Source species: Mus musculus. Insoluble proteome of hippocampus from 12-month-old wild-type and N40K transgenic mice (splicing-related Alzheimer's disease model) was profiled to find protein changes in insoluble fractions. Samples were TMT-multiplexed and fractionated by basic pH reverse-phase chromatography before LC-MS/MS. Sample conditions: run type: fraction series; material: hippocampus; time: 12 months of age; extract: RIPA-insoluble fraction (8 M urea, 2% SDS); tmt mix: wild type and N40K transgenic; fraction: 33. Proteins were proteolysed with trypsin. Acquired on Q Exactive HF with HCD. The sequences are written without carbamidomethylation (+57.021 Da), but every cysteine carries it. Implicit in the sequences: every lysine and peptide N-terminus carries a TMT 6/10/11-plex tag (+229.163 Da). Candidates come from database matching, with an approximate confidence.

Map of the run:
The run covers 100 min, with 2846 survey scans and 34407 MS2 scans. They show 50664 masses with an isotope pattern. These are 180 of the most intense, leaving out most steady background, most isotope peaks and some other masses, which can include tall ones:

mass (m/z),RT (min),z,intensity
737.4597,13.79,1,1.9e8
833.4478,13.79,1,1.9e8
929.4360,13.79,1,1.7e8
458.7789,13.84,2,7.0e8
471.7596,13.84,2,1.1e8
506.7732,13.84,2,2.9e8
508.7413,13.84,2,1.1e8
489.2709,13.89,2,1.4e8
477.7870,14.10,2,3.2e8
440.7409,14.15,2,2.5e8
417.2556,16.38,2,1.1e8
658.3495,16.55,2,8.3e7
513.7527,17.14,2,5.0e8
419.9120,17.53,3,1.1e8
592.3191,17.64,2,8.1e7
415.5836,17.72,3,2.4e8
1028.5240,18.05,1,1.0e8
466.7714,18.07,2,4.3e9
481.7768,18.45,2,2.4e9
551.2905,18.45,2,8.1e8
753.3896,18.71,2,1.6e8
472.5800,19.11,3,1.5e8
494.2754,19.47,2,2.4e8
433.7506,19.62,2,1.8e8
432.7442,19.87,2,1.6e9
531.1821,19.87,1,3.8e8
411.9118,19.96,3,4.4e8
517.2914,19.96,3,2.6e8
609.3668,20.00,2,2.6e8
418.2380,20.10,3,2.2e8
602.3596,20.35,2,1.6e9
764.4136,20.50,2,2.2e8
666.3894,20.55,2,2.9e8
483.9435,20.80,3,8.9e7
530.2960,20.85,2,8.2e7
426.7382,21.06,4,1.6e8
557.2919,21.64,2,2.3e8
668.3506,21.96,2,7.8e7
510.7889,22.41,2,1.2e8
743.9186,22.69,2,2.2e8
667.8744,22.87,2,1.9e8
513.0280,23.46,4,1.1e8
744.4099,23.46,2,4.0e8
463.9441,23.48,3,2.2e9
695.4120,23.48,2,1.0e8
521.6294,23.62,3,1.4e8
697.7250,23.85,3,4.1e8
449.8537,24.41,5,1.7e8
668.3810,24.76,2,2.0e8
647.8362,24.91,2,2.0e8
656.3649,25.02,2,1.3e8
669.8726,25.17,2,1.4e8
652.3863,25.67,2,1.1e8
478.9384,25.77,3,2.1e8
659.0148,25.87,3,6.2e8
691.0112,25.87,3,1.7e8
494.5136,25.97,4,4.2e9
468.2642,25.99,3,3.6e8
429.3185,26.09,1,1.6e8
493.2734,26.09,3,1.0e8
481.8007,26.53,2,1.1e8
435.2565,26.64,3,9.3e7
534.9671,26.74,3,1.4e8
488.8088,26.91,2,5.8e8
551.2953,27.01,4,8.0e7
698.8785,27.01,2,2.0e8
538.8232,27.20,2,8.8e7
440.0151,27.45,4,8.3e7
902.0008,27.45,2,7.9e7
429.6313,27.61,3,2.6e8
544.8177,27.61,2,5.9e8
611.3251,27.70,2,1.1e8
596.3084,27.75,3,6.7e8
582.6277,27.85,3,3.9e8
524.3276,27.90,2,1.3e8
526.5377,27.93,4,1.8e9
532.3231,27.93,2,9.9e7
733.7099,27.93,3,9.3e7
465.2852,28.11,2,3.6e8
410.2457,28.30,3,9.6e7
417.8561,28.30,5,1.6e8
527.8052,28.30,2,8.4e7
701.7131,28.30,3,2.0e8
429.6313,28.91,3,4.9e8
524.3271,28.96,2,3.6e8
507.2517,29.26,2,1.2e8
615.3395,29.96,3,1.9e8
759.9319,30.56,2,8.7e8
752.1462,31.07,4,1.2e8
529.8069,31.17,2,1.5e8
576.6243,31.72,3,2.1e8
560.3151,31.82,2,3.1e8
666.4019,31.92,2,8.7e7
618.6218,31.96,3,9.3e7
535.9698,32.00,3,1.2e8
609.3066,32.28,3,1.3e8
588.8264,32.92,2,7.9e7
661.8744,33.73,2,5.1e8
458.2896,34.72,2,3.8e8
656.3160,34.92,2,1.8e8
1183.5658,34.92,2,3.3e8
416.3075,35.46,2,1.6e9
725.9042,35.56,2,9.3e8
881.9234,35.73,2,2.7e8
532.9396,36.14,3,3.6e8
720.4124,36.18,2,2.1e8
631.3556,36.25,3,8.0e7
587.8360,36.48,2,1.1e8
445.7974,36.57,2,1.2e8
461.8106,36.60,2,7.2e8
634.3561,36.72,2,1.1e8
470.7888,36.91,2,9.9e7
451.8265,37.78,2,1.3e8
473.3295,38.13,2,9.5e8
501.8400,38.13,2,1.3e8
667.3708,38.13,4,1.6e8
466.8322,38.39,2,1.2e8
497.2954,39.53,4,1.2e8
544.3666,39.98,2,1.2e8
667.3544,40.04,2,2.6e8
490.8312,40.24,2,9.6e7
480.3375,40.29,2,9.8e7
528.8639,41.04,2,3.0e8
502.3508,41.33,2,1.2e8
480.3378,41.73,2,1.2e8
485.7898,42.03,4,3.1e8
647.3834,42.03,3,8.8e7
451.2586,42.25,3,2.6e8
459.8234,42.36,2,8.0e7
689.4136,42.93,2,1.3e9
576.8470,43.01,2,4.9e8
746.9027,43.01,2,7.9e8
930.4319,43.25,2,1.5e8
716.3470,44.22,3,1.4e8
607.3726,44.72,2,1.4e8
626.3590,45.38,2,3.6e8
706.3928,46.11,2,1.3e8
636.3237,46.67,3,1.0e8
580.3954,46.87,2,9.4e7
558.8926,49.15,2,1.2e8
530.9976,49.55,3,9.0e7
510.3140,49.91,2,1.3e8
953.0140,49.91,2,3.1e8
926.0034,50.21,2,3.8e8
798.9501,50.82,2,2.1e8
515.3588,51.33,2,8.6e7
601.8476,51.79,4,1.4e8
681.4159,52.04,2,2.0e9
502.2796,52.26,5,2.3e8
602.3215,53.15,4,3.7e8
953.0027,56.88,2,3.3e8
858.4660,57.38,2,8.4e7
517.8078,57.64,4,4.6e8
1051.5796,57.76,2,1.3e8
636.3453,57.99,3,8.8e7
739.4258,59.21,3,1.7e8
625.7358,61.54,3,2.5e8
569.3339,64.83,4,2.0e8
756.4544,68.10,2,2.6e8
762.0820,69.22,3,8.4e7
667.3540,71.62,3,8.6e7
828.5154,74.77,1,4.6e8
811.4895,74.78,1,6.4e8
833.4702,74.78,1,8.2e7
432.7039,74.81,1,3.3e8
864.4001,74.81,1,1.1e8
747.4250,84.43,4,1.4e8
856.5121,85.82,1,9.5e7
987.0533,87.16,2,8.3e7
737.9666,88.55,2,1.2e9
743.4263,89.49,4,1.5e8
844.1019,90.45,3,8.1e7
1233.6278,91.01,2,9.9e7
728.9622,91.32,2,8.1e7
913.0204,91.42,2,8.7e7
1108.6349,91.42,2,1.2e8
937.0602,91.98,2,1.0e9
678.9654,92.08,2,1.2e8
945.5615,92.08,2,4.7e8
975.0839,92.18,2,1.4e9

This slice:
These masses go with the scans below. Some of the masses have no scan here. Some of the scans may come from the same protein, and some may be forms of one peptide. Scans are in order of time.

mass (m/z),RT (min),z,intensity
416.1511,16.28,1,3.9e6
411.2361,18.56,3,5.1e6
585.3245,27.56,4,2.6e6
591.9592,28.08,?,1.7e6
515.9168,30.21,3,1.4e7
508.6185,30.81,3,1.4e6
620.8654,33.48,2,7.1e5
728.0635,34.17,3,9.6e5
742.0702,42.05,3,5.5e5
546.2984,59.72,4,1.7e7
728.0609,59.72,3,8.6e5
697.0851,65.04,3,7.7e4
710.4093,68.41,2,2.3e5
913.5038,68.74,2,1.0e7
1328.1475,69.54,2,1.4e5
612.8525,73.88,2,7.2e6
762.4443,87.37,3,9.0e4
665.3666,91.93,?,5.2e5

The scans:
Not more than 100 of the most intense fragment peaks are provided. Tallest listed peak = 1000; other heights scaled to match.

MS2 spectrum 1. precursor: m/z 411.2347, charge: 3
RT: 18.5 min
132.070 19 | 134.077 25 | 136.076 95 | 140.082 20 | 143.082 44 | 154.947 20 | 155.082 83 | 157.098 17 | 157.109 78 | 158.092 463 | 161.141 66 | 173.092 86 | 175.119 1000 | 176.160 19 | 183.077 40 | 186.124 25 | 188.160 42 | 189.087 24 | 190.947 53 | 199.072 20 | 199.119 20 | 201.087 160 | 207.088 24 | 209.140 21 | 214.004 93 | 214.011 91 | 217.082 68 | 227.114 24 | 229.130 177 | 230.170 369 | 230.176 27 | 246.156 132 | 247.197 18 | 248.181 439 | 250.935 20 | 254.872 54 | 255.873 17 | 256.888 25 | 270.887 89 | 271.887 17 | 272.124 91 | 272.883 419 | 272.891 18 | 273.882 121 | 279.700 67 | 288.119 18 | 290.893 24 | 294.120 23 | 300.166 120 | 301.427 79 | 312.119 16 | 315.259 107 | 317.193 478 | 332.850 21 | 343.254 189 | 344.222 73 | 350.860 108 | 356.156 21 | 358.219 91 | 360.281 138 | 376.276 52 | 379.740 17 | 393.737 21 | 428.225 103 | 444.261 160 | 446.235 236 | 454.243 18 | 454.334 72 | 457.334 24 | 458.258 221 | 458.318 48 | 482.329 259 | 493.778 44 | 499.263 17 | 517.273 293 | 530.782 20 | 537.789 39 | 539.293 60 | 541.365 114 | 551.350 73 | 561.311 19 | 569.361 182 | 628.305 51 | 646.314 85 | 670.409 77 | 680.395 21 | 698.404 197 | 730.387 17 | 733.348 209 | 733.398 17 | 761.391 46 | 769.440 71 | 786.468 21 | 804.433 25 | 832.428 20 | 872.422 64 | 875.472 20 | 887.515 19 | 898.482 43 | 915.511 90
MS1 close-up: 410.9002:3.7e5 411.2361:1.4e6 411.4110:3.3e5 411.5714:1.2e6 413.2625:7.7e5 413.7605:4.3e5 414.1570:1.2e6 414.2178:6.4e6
Sequence: LRSEAEAAR (90%)
Ions assigned: 175.12 y1, 246.16 y2, 317.19 y3, 446.24 y4, 517.27 y5, 646.31 y6, 733.35 y7, 343.25 b1, 358.22 b4^2+, 786.47 b5, 393.74 b5^2+, 915.51 b6, 458.26 b6^2+, 493.78 b7^2+, 157.11 y1-18, 158.09 y1-17, 229.13 y2-17, 300.17 y3-17, 428.23 y4-18, 499.26 y5-18, 628.31 y6-18, 872.42 y8-17, 482.33 b2-17, 569.36 b3-17, 698.40 b4-17, 769.44 b5-17, 898.48 b6-17, 315.26 a1, 887.52 a6, 143.08 int AA, 173.09 int EA-28, 183.08 int EA-18, 189.09 int SE-28, 199.07 int SE-18, 201.09 int EA, 217.08 int SE, 272.12 int AEA, 288.12 int SEA, 230.17 cleaved tag

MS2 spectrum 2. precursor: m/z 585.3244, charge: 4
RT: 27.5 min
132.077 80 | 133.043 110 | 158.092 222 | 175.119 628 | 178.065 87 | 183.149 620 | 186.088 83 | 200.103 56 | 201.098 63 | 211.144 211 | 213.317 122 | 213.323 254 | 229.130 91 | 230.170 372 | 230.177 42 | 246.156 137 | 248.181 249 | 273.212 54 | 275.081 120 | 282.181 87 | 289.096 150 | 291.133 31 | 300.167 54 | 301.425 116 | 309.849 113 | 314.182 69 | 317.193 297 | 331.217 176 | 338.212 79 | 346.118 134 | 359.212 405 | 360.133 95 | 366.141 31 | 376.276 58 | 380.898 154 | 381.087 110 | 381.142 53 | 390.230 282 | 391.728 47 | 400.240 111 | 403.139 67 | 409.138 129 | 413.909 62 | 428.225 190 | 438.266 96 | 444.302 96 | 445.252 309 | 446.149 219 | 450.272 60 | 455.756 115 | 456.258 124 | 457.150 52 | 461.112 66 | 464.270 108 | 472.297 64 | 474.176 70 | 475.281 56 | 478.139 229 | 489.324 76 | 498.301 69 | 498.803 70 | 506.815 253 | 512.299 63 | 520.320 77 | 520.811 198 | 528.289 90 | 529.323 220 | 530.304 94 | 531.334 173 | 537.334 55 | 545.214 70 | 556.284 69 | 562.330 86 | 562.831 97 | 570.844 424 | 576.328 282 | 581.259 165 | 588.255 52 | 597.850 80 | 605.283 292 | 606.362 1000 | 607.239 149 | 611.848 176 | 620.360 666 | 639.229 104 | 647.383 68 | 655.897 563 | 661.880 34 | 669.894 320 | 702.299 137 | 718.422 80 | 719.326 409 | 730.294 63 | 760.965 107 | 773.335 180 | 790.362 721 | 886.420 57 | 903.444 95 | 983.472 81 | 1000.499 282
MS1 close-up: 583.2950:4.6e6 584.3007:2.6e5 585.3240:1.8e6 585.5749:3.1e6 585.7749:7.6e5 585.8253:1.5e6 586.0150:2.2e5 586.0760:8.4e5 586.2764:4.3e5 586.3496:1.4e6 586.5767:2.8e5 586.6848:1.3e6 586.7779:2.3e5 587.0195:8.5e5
Sequence: RRQEQIQAVPIANCQAAR (99%)
Ions assigned: 175.12 y1, 246.16 y2, 317.19 y3, 445.25 y4, 605.28 y5, 719.33 y6, 790.36 y7, 903.44 y8, 1000.50 y9, 400.24 b4^2+, 464.27 b5^2+, 309.85 b5^3+, 520.81 b6^2+, 390.23 b7^3+, 620.36 b8^2+, 413.91 b8^3+, 669.89 b9^2+, 718.42 b10^2+, 158.09 y1-17, 229.13 y2-17, 300.17 y3-17, 428.23 y4-17, 588.26 y5-17, 702.30 y6-17, 773.34 y7-17, 886.42 y8-17, 983.47 y9-17, 391.73 b4-17^2+, 455.76 b5-17^2+, 512.30 b6-17^2+, 576.33 b7-17^2+, 611.85 b8-17^2+, 183.15 int PI-28, 186.09 int AN, 200.10 int QA, 211.14 int PI, 275.08 int NC, 282.18 int PIA, 289.10 int CQ, 346.12 int ANC, 360.13 int CQA, 403.14 int NCQ, 474.18 int ANCQ, 133.04 imm(C(cam)), 230.17 cleaved tag, 456.26 b5-17^2+ 13C

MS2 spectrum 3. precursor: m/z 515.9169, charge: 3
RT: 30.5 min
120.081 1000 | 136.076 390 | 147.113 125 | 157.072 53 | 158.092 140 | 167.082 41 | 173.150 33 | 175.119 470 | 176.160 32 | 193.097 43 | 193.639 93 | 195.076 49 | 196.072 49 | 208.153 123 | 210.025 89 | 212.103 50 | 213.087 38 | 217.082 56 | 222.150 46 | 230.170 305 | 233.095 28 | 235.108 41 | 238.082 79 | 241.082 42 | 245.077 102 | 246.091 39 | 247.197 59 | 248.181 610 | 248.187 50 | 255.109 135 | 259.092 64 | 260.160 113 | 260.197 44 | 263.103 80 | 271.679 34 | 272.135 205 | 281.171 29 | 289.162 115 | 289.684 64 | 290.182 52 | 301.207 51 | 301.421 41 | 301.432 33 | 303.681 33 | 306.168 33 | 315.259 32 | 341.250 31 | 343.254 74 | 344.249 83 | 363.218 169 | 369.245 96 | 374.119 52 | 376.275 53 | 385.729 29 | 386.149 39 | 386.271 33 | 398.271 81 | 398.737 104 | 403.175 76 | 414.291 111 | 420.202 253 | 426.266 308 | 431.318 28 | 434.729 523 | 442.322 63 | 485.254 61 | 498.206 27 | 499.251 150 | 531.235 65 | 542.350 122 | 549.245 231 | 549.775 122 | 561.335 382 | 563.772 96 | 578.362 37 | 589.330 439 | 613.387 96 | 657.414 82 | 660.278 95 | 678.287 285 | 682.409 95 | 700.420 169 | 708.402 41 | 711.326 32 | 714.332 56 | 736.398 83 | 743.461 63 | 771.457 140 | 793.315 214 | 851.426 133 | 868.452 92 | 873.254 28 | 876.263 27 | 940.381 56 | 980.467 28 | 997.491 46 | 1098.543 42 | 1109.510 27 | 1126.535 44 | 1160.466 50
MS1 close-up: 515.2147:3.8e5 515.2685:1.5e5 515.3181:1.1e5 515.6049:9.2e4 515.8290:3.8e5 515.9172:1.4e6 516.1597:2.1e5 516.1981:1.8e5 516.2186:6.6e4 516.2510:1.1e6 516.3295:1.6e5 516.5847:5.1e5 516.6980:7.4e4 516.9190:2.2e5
Sequence: RGYFDEEMNR (99%)
Ions assigned: 175.12 y1, 289.16 y2, 420.20 y3, 549.25 y4, 678.29 y5, 793.32 y6, 940.38 y7, 1160.47 y9, 386.27 b1, 193.64 b1^2+, 222.15 b2^2+, 303.68 b3^2+, 868.45 b5, 434.73 b5^2+, 997.49 b6, 499.25 b6^2+, 1126.54 b7, 563.77 b7^2+, 158.09 y1-17, 272.14 y2-17, 403.18 y3-17, 531.24 y4-18, 660.28 y5-18, 426.27 b2-17, 589.33 b3-17, 736.40 b4-17, 851.43 b5-17, 980.47 b6-17, 1109.51 b7-17, 578.36 a3, 1098.54 a7, 217.08 int DE-28, 235.11 int FD-28, 241.08 int EE-18, 245.08 int DE, 246.09 int MN, 259.09 int EE, 263.10 int FD, 374.12 int DEE, 120.08 imm(F), 136.08 imm(Y), 230.17 cleaved tag

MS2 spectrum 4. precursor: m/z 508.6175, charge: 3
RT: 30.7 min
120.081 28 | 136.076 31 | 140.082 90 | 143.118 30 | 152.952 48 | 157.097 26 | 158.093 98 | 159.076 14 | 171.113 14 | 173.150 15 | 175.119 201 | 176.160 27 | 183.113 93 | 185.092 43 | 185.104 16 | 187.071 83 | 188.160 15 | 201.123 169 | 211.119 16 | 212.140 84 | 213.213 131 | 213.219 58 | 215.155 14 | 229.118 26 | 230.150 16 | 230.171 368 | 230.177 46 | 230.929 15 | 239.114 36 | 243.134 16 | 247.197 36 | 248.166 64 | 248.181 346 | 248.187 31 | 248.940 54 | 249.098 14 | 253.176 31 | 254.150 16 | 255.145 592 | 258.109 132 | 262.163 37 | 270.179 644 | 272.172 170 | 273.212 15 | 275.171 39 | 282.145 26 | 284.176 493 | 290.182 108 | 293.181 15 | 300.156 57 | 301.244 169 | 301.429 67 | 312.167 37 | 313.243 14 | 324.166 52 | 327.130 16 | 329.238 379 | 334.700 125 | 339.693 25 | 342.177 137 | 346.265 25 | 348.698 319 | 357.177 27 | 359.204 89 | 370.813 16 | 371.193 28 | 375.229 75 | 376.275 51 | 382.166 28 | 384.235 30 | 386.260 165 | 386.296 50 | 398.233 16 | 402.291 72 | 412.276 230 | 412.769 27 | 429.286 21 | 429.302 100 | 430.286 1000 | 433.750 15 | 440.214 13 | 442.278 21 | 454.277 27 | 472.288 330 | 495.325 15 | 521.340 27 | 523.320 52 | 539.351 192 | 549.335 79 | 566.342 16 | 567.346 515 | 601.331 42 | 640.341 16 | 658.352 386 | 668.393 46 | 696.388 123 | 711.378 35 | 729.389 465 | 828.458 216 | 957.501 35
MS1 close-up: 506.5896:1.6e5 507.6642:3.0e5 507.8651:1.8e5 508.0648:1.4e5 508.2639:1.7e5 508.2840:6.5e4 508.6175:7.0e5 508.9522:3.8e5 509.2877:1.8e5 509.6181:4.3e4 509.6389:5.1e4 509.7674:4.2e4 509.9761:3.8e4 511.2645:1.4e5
Sequence: VTHEVAGELSPR (99%)
Ions assigned: 175.12 y1, 272.17 y2, 359.20 y3, 472.29 y4, 601.33 y5, 658.35 y6, 729.39 y7, 828.46 y8, 957.50 y9, 329.24 b1, 430.29 b2, 567.35 b3, 284.18 b3^2+, 696.39 b4, 348.70 b4^2+, 398.23 b5^2+, 433.75 b6^2+, 158.09 y1-17, 255.15 y2-17, 342.18 y3-17, 454.28 y4-18, 640.34 y6-18, 711.38 y7-18, 412.28 b2-18, 549.34 b3-18, 275.17 b3-18^2+, 339.69 b4-18^2+, 301.24 a1, 402.29 a2, 539.35 a3, 668.39 a4, 143.12 int VA-28, 157.10 int SP-28, 159.08 int GE-28, 171.11 int VA, 183.11 int LS-18, 185.09 int SP, 187.07 int GE, 201.12 int LS, 211.12 int TH-28, 229.12 int EV, 239.11 int TH, 243.13 int EL, 258.11 int AGE, 282.15 int EVA-18, 300.16 int EVA, 357.18 int EVAG, 371.19 int AGEL, 230.17 cleaved tag

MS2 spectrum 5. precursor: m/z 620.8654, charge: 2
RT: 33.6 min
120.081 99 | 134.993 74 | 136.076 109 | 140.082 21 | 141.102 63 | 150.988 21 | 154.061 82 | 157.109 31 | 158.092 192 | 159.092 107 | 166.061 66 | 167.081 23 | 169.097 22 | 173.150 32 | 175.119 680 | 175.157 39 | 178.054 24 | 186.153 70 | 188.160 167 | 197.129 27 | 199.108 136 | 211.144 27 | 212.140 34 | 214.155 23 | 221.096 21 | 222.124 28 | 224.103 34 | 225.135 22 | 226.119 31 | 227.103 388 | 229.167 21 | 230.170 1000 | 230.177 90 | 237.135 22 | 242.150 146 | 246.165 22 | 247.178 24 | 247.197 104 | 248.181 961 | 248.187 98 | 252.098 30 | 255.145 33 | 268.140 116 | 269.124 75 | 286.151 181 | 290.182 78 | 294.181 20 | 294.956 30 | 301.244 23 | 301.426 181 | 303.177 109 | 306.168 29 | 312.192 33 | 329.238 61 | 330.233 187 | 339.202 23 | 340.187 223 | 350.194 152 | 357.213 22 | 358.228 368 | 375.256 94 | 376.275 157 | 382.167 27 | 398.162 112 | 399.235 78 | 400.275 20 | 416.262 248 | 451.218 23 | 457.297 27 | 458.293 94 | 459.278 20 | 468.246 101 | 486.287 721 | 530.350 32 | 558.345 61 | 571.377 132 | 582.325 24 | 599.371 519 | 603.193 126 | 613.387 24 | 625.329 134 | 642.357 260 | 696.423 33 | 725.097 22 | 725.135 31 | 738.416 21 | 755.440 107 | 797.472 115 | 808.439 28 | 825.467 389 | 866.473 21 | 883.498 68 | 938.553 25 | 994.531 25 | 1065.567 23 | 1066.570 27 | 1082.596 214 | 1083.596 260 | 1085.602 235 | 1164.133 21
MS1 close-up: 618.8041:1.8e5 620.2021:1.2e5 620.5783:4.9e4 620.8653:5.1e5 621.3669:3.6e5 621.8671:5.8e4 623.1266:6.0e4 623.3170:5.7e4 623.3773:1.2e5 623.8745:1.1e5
Sequence: QQLPEIQR (99%)
Ions assigned: 175.12 y1, 303.18 y2, 416.26 y3, 642.36 y5, 755.44 y6, 883.50 y7, 358.23 b1, 486.29 b2, 599.37 b3, 696.42 b4, 825.47 b5, 938.55 b6, 157.11 y1-18, 158.09 y1-17, 286.15 y2-17, 399.24 y3-17, 625.33 y5-17, 738.42 y6-17, 866.47 y7-17, 808.44 b5-17, 330.23 a1, 458.29 a2, 571.38 a3, 797.47 a5, 339.20 int QLP, 340.19 int LPE, 468.25 int QLPE, 230.17 cleaved tag

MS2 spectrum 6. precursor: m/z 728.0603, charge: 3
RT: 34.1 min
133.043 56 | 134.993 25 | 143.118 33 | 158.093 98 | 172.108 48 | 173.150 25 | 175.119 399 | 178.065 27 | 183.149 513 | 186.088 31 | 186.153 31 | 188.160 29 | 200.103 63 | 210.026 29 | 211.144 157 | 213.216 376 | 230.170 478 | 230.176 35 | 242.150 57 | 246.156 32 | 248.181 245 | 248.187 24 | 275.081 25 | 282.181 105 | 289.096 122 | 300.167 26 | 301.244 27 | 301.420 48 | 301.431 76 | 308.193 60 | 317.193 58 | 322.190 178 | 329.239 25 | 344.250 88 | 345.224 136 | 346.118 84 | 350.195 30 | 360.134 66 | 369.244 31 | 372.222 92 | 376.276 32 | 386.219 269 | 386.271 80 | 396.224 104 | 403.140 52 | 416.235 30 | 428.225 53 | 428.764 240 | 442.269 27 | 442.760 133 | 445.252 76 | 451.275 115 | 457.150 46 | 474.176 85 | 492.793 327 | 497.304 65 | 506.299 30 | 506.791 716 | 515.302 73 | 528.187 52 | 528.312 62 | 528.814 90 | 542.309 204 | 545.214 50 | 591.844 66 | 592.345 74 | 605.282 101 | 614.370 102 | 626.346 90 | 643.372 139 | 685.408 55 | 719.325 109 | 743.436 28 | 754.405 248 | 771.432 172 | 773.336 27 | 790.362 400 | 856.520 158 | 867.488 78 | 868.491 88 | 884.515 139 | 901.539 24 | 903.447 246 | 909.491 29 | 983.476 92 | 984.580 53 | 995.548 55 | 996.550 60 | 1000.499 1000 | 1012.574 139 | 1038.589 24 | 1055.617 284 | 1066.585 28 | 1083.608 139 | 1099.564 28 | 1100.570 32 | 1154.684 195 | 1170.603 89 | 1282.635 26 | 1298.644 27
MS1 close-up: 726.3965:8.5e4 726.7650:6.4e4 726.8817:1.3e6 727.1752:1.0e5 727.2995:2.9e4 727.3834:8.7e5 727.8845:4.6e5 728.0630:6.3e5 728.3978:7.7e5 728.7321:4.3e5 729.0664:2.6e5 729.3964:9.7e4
Relative to scan 2, this peptide measures about 156.11 Da lighter. Shared peaks include scan 2's y2, y3, y4, y5, y6, y7, y8 and y9. Moved by the same mass, divided by the ion's charge: that scan's b4^2+ to 322.19 (b3^2+ here), b5^2+ to 386.22 (b4^2+ here), b6^2+ to 442.76 (b5^2+ here), b8^2+ to 542.31 (b7^2+ here), b9^2+ to 591.84 (b8^2+ here).
Sequence: RQEQIQAVPIANCQAAR (99%)
Ions assigned: 175.12 y1, 246.16 y2, 317.19 y3, 445.25 y4, 605.28 y5, 719.33 y6, 790.36 y7, 903.45 y8, 1000.50 y9, 1099.56 y10, 1170.60 y11, 386.27 b1, 643.37 b3, 322.19 b3^2+, 771.43 b4, 386.22 b4^2+, 884.52 b5, 442.76 b5^2+, 1012.57 b6, 506.79 b6^2+, 1083.61 b7, 542.31 b7^2+, 591.84 b8^2+, 158.09 y1-17, 300.17 y3-17, 428.23 y4-17, 773.34 y7-17, 983.48 y9-17, 497.30 b2-17, 626.35 b3-17, 754.41 b4-17, 867.49 b5-17, 995.55 b6-17, 1066.59 b7-17, 743.44 a4, 856.52 a5, 984.58 a6, 1055.62 a7, 172.11 int QA-28, 183.15 int PI-28, 186.09 int AN, 200.10 int QA, 211.14 int PI, 242.15 int QI, 275.08 int NC, 282.18 int PIA, 289.10 int CQ, 346.12 int ANC, 360.13 int CQA, 396.22 int QAVP, 403.14 int NCQ, 474.18 int ANCQ, 133.04 imm(C(cam)), 230.17 cleaved tag, 592.35 b8^2+ 13C, 996.55 b6-17 13C, 1100.57 y10 13C

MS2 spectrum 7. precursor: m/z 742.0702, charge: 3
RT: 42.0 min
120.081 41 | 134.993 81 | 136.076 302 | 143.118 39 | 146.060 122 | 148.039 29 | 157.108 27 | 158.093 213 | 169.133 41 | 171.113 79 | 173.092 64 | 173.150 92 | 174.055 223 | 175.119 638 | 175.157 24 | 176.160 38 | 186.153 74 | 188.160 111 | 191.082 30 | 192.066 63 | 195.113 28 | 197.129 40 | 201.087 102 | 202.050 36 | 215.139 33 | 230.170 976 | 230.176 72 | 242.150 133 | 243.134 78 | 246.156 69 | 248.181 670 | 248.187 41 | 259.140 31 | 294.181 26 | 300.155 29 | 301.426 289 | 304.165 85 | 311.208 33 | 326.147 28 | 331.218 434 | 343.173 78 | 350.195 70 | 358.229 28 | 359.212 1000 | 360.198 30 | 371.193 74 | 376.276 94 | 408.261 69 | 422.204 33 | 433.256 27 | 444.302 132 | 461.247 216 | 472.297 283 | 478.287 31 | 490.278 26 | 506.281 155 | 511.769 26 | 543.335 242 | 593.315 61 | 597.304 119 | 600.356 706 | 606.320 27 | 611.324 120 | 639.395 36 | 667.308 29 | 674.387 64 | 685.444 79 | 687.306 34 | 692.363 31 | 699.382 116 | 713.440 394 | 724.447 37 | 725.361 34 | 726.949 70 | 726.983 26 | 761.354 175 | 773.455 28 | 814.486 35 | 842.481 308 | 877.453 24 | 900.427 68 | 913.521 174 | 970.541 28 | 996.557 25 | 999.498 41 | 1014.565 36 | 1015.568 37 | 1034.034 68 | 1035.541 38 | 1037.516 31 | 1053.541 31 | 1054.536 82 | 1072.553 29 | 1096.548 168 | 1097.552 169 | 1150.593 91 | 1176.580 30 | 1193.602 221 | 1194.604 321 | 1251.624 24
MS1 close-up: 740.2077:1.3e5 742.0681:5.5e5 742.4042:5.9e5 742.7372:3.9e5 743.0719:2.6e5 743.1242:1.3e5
Sequence: EIAGLEATPPVRGNETNAR (99%)
Ions assigned: 175.12 y1, 246.16 y2, 360.20 y3, 461.25 y4, 761.35 y7, 359.21 b1, 472.30 b2, 543.34 b3, 600.36 b4, 713.44 b5, 842.48 b6, 913.52 b7, 1014.57 b8, 157.11 y1-18, 158.09 y1-17, 343.17 y3-17, 687.31 y6-17, 900.43 y8-17, 999.50 y9-17, 1096.55 y10-17, 1193.60 y11-17, 597.30 y11-17^2+, 996.56 b8-18, 331.22 a1, 444.30 a2, 685.44 a5, 814.49 a6, 143.12 int GL-28, 169.13 int PV-28, 171.11 int GL, 173.09 int AT, 195.11 int PP, 197.13 int PV, 201.09 int EA, 215.14 int LE-28, 242.15 int IAG, 243.13 int LE, 294.18 int PPV, 300.16 int GLE, 371.19 int AGLE, 230.17 cleaved tag, 1015.57 b8 13C, 1097.55 y10-17 13C, 1194.60 y11-17 13C

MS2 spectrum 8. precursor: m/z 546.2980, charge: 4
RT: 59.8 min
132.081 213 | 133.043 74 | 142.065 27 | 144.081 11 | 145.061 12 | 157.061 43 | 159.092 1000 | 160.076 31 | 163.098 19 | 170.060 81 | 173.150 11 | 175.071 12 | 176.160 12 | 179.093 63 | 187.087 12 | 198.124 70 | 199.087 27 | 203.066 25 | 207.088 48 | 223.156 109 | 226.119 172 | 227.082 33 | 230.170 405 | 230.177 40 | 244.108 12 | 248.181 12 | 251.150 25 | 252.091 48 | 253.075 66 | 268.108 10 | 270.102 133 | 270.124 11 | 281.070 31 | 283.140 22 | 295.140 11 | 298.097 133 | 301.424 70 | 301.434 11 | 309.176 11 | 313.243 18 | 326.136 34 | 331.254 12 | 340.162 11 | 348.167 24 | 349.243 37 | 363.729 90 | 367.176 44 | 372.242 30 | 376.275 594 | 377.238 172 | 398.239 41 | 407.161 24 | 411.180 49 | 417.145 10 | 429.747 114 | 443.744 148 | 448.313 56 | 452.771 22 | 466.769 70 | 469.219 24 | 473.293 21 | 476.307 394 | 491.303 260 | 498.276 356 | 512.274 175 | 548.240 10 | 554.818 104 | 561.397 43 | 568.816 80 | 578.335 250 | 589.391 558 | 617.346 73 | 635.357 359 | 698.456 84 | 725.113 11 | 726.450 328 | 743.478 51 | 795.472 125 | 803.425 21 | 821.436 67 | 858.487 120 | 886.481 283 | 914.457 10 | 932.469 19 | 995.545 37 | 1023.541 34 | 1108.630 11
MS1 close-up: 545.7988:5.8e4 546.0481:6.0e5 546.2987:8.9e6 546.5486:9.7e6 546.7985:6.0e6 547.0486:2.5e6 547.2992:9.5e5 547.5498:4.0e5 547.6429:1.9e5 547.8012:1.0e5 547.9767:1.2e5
Sequence: FVIHCHIPQWGSDK (99%)
Ions assigned: 376.28 y1, 491.30 y2, 578.34 y3, 635.36 y4, 821.44 y5, 377.24 b1, 476.31 b2, 589.39 b3, 726.45 b4, 363.73 b4^2+, 886.48 b5, 443.74 b5^2+, 1023.54 b6, 512.27 b6^2+, 568.82 b7^2+, 617.35 b8^2+, 473.29 y2-18, 309.18 y4-18^2+, 803.43 y5-18, 932.47 y6-17, 349.24 a1, 448.31 a2, 561.40 a3, 698.46 a4, 858.49 a5, 995.55 a6, 145.06 int GS, 175.07 int SD-28, 198.12 int PQ-28, 203.07 int SD, 223.16 int IH-28, 226.12 int PQ, 244.11 int WG, 251.15 int IH, 270.10 int HC-28, 298.10 int HC, 411.18 int IHC, 469.22 int PQWG, 548.24 int IHCH, 133.04 imm(C(cam)), 159.09 imm(W), 230.17 cleaved tag

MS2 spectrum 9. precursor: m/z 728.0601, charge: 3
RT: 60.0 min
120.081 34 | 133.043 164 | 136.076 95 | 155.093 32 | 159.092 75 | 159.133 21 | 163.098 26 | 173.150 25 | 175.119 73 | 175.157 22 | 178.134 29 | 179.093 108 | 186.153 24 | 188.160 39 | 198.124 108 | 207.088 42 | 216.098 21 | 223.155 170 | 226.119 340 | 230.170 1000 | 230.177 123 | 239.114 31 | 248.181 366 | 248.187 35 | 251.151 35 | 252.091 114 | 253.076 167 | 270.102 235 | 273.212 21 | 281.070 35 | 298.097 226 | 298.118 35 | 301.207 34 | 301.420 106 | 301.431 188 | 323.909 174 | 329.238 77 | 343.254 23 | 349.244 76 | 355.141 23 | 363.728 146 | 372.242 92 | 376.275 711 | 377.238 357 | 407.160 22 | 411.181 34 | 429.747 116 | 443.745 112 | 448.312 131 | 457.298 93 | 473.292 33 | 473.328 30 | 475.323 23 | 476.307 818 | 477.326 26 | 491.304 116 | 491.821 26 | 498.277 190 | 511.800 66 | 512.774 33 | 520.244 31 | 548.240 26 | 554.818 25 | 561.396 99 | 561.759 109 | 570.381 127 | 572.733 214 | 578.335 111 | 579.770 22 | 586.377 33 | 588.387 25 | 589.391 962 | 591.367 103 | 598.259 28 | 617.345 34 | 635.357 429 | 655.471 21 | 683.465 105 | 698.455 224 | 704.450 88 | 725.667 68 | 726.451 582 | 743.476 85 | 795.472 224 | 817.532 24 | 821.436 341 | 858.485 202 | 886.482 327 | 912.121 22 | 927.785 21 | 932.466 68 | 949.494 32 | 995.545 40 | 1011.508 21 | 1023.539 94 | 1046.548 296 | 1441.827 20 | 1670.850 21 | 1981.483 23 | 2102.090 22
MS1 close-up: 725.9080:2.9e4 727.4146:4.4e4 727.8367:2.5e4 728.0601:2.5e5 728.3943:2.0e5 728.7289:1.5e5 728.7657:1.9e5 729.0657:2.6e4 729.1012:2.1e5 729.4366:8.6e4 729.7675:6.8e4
Same neutral mass as scan 8, in a different charge state and at about the same time. Recurring here: that scan's b5^2+, b6, b8^2+, y1, y2, y3, y4 and y5.
Sequence: FVIHCHIPQWGSDK (99%)
Ions assigned: 376.28 y1, 491.30 y2, 578.34 y3, 635.36 y4, 821.44 y5, 949.49 y6, 1046.55 y7, 377.24 b1, 476.31 b2, 589.39 b3, 726.45 b4, 363.73 b4^2+, 886.48 b5, 443.75 b5^2+, 1023.54 b6, 617.35 b8^2+, 473.29 y2-18, 932.47 y6-17, 349.24 a1, 448.31 a2, 561.40 a3, 698.46 a4, 858.49 a5, 995.55 a6, 198.12 int PQ-28, 223.16 int IH-28, 226.12 int PQ, 251.15 int IH, 270.10 int HC-28, 298.10 int HC, 411.18 int IHC, 548.24 int IHCH, 120.08 imm(F), 133.04 imm(C(cam)), 159.09 imm(W), 230.17 cleaved tag

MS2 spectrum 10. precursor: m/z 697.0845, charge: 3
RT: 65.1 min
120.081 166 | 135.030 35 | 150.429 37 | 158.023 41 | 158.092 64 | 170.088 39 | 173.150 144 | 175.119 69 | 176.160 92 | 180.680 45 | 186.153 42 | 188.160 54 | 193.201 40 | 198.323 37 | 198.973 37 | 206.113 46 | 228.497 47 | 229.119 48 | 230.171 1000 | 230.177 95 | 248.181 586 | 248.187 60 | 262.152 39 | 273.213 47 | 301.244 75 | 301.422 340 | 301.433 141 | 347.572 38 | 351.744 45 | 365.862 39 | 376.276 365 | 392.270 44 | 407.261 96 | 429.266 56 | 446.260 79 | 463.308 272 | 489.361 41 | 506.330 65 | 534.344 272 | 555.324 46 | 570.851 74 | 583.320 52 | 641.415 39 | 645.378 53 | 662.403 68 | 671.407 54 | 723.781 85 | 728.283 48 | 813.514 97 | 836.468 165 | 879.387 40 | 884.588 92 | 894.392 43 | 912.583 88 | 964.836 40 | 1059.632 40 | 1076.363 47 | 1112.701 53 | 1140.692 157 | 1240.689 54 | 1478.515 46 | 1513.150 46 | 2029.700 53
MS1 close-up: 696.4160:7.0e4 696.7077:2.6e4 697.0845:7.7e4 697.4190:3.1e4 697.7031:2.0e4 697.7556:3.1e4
Sequence: RLVSQVVELSSQASK (99%)
Ions assigned: 376.28 y1, 463.31 y2, 534.34 y3, 662.40 y4, 836.47 y6, 813.51 b5, 407.26 b5^2+, 912.58 b6, 506.33 b7^2+, 1140.69 b8, 570.85 b8^2+, 645.38 y4-17, 884.59 a6, 1112.70 a8, 230.17 cleaved tag

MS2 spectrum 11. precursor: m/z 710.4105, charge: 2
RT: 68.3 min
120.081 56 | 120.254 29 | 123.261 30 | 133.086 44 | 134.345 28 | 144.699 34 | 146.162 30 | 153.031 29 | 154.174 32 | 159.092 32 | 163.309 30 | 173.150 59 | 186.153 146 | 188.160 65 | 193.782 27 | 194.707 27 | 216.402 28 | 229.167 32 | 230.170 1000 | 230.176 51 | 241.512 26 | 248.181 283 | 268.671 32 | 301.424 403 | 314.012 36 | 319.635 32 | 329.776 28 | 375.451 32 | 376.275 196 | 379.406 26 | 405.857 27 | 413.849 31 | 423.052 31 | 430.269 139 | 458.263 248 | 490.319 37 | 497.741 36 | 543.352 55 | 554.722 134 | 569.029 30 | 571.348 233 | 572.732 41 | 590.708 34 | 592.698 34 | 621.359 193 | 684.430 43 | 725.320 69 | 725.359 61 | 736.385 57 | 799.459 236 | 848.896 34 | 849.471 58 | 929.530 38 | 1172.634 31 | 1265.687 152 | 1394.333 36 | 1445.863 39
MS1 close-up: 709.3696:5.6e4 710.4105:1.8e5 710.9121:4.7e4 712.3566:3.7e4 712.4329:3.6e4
Sequence: PMLIDMNK (99%)
Ions assigned: 376.28 y1, 490.32 y2, 621.36 y3, 736.39 y4, 849.47 y5, 458.26 b2, 571.35 b3, 684.43 b4, 799.46 b5, 430.27 a2, 543.35 a3, 230.17 cleaved tag

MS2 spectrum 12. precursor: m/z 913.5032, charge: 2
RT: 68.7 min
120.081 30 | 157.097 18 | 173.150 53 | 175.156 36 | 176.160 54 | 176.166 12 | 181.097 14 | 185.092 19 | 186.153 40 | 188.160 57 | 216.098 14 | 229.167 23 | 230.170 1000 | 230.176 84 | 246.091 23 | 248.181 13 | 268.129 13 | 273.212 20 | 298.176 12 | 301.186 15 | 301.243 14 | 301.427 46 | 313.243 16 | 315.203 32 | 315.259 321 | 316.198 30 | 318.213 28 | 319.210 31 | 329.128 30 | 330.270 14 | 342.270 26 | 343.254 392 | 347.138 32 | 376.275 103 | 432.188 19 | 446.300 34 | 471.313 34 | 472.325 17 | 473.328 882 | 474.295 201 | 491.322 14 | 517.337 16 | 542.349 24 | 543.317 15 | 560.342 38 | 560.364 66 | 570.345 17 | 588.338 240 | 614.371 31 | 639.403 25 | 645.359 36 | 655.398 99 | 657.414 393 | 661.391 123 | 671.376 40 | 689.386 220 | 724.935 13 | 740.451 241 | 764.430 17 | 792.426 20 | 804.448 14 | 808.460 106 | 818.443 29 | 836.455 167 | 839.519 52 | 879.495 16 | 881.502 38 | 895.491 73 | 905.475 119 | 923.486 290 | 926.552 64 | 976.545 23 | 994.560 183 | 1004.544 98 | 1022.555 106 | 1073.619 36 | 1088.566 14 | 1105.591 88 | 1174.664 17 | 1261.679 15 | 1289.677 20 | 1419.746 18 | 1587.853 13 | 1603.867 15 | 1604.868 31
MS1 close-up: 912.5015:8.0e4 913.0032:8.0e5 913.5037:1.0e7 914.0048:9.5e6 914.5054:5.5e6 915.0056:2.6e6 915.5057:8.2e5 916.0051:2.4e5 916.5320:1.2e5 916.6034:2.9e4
Sequence: IMNTFSVM[Oxidation]PSPK (99%)
Ions assigned: 376.28 y1, 473.33 y2, 560.36 y3, 657.41 y4, 804.45 y5, 343.25 b1, 474.30 b2, 588.34 b3, 689.39 b4, 836.46 b5, 923.49 b6, 1022.56 b7, 542.35 y3-18, 639.40 y4-18, 740.45 y5-64, 839.52 y6-64, 926.55 y7-64, 1073.62 y8-64, 1174.66 y9-64, 1419.75 y11-64, 671.38 b4-18, 818.44 b5-18, 905.48 b6-18, 1004.54 b7-18, 1105.59 b8-64, 1289.68 b10-64, 315.26 a1, 446.30 a2, 560.34 a3, 661.39 a4, 808.46 a5, 895.49 a6, 994.56 a7, 881.50 p-64^2+, 157.10 int PS-28, 185.09 int PS, 216.10 int NT, 246.09 int MN, 329.13 int MNT-18, 347.14 int MNT, 120.08 imm(F), 230.17 cleaved tag

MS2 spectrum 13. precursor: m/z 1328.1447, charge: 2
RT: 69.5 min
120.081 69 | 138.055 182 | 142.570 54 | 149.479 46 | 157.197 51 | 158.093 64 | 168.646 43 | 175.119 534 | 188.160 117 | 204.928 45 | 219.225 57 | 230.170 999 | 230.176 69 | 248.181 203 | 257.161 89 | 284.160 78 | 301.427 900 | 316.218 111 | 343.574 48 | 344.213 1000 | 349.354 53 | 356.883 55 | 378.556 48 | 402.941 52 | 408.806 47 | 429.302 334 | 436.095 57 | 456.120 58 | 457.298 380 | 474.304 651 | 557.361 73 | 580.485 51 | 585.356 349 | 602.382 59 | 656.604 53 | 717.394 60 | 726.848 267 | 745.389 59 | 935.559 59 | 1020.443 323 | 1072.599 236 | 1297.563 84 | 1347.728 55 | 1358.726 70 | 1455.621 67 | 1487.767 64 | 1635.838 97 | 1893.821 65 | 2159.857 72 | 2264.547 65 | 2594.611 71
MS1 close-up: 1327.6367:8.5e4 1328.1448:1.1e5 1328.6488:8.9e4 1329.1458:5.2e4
Sequence: NIQCCDFESAQPSVISDTVVR picked at isotope +1 (99%)
Ions assigned: 175.12 y1, 474.30 y4, 1072.60 y10, 1358.73 y13, 1487.77 y14, 344.21 b1, 457.30 b2, 585.36 b3, 745.39 b4, 1020.44 b6, 158.09 y1-17, 257.16 y2-17, 316.22 a1, 429.30 a2, 557.36 a3, 717.39 a4, 284.16 int PSV, 436.10 int CCD, 120.08 imm(F), 230.17 cleaved tag

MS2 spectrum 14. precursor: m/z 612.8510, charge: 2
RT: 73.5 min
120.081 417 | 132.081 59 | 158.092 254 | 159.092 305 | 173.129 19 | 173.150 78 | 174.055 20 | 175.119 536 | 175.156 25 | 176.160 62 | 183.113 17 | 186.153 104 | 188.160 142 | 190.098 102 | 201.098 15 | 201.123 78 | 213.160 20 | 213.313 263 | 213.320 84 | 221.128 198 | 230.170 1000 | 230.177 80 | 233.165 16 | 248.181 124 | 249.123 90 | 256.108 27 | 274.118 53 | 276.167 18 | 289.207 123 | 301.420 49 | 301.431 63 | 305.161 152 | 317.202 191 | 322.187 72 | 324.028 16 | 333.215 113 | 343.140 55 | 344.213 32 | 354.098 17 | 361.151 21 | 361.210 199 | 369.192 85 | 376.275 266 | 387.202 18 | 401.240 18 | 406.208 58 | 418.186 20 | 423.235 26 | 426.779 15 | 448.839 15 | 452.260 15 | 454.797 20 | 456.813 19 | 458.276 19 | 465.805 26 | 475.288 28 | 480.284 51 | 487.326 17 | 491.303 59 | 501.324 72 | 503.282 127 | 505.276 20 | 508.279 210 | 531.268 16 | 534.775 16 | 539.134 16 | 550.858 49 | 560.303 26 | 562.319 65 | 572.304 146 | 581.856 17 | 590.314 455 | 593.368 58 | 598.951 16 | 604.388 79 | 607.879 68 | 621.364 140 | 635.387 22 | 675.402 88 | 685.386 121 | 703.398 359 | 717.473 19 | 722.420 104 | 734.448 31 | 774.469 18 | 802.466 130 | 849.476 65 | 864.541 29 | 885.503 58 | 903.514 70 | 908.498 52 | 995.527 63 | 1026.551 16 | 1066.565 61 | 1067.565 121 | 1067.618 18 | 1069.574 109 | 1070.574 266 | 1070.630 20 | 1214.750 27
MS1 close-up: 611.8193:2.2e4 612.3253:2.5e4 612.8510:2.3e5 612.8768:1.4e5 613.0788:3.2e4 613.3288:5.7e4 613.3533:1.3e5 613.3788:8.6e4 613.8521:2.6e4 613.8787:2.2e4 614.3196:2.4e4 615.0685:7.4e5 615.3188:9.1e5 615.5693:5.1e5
Sequence: SWSLVTFR (99%)
Ions assigned: 175.12 y1, 322.19 y2, 423.24 y3, 635.39 y5, 722.42 y6, 908.50 y7, 317.20 b1, 503.28 b2, 590.31 b3, 703.40 b4, 802.47 b5, 903.51 b6, 158.09 y1-17, 305.16 y2-17, 406.21 y3-17, 505.28 y4-17, 572.30 b3-18, 685.39 b4-18, 885.50 b6-18, 289.21 a1, 475.29 a2, 562.32 a3, 675.40 a4, 774.47 a5, 173.13 int SL-28, 183.11 int SL-18, 201.12 int SL, 213.16 int LV, 221.13 int TF-28, 249.12 int TF, 256.11 int WS-18, 274.12 int WS, 369.19 int WSL-18, 387.20 int WSL, 401.24 int SLVT, 120.08 imm(F), 159.09 imm(W), 230.17 cleaved tag

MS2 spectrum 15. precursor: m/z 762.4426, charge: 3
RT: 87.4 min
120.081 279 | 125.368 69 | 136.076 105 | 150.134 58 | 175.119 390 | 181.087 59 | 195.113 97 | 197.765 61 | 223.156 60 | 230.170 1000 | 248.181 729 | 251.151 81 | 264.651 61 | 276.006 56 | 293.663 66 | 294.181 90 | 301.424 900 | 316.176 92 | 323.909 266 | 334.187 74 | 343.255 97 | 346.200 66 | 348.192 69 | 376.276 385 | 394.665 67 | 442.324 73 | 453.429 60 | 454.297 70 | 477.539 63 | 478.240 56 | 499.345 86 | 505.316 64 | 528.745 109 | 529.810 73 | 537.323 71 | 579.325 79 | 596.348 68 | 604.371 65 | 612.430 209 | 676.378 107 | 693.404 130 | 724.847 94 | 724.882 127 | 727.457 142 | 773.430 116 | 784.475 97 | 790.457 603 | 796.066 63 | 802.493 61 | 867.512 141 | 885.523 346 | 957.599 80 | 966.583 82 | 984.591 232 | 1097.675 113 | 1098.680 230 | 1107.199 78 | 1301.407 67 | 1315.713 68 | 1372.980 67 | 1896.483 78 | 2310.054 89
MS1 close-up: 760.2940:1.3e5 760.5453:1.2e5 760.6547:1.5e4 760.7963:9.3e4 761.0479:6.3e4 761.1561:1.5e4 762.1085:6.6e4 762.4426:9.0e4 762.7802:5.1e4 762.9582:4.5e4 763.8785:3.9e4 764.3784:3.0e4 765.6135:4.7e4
Sequence: LVGLDGTVIHM[Oxidation]LPPPPVQR picked at isotope +1 (95%)
Ions assigned: 175.12 y1, 596.35 y5, 693.40 y6, 790.46 y7, 343.26 b1, 442.32 b2, 499.35 b3, 612.43 b4, 727.46 b5, 784.48 b6, 885.52 b7, 984.59 b8, 1097.68 b9, 579.33 y5-17, 676.38 y6-17, 773.43 y7-17, 867.51 b7-18, 966.58 b8-18, 294.18 int PPV, 230.17 cleaved tag, 1098.68 b9 13C

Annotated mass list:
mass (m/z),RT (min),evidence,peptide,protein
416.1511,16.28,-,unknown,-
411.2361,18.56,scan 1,LRSEAEAAR,Plec
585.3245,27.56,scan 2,RRQEQIQAVPIANCQAAR,Plec
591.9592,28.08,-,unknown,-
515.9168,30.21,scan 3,RGYFDEEMNR,Plec
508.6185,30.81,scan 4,VTHEVAGELSPR,Peak1
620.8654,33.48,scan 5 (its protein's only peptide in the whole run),QQLPEIQR,Dhx57 (rests on one peptide)
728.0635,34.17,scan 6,RQEQIQAVPIANCQAAR,Plec
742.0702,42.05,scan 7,EIAGLEATPPVRGNETNAR,Peak1
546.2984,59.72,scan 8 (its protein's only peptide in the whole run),FVIHCHIPQWGSDK,Macroh2a2 (rests on one peptide)
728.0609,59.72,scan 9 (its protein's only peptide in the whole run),FVIHCHIPQWGSDK,Macroh2a2 (rests on one peptide)
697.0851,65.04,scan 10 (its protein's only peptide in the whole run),RLVSQVVELSSQASK,Haus8 (rests on one peptide)
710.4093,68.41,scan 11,PMLIDMNK,Plec
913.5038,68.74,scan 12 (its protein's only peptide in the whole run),IMNTFSVM[Oxidation]PSPK,Tubb2a (or a close relative) (rests on one peptide)
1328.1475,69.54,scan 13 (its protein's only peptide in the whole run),NIQCCDFESAQPSVISDTVVR picked at isotope +1,Cep350 (rests on one peptide)
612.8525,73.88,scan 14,SWSLVTFR,Plec
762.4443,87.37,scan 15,LVGLDGTVIHM[Oxidation]LPPPPVQR picked at isotope +1,Peak1
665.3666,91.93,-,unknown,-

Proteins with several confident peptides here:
- Scans 1, 2, 3, 6, 11 and 14: 6 peptides of Plectin (Plec, Q9QXS1). These scans cover residues 350-357, 1053-1060, 1373-1390, 2224-2232 and 2976-2985 of its 4691 residues.
- Scans 4, 7 and 15: 3 peptides of Inactive tyrosine-protein kinase PEAK1 (Peak1, Q69Z38). These scans cover residues 156-174, 951-969 and 1041-1052 of its 1735 residues.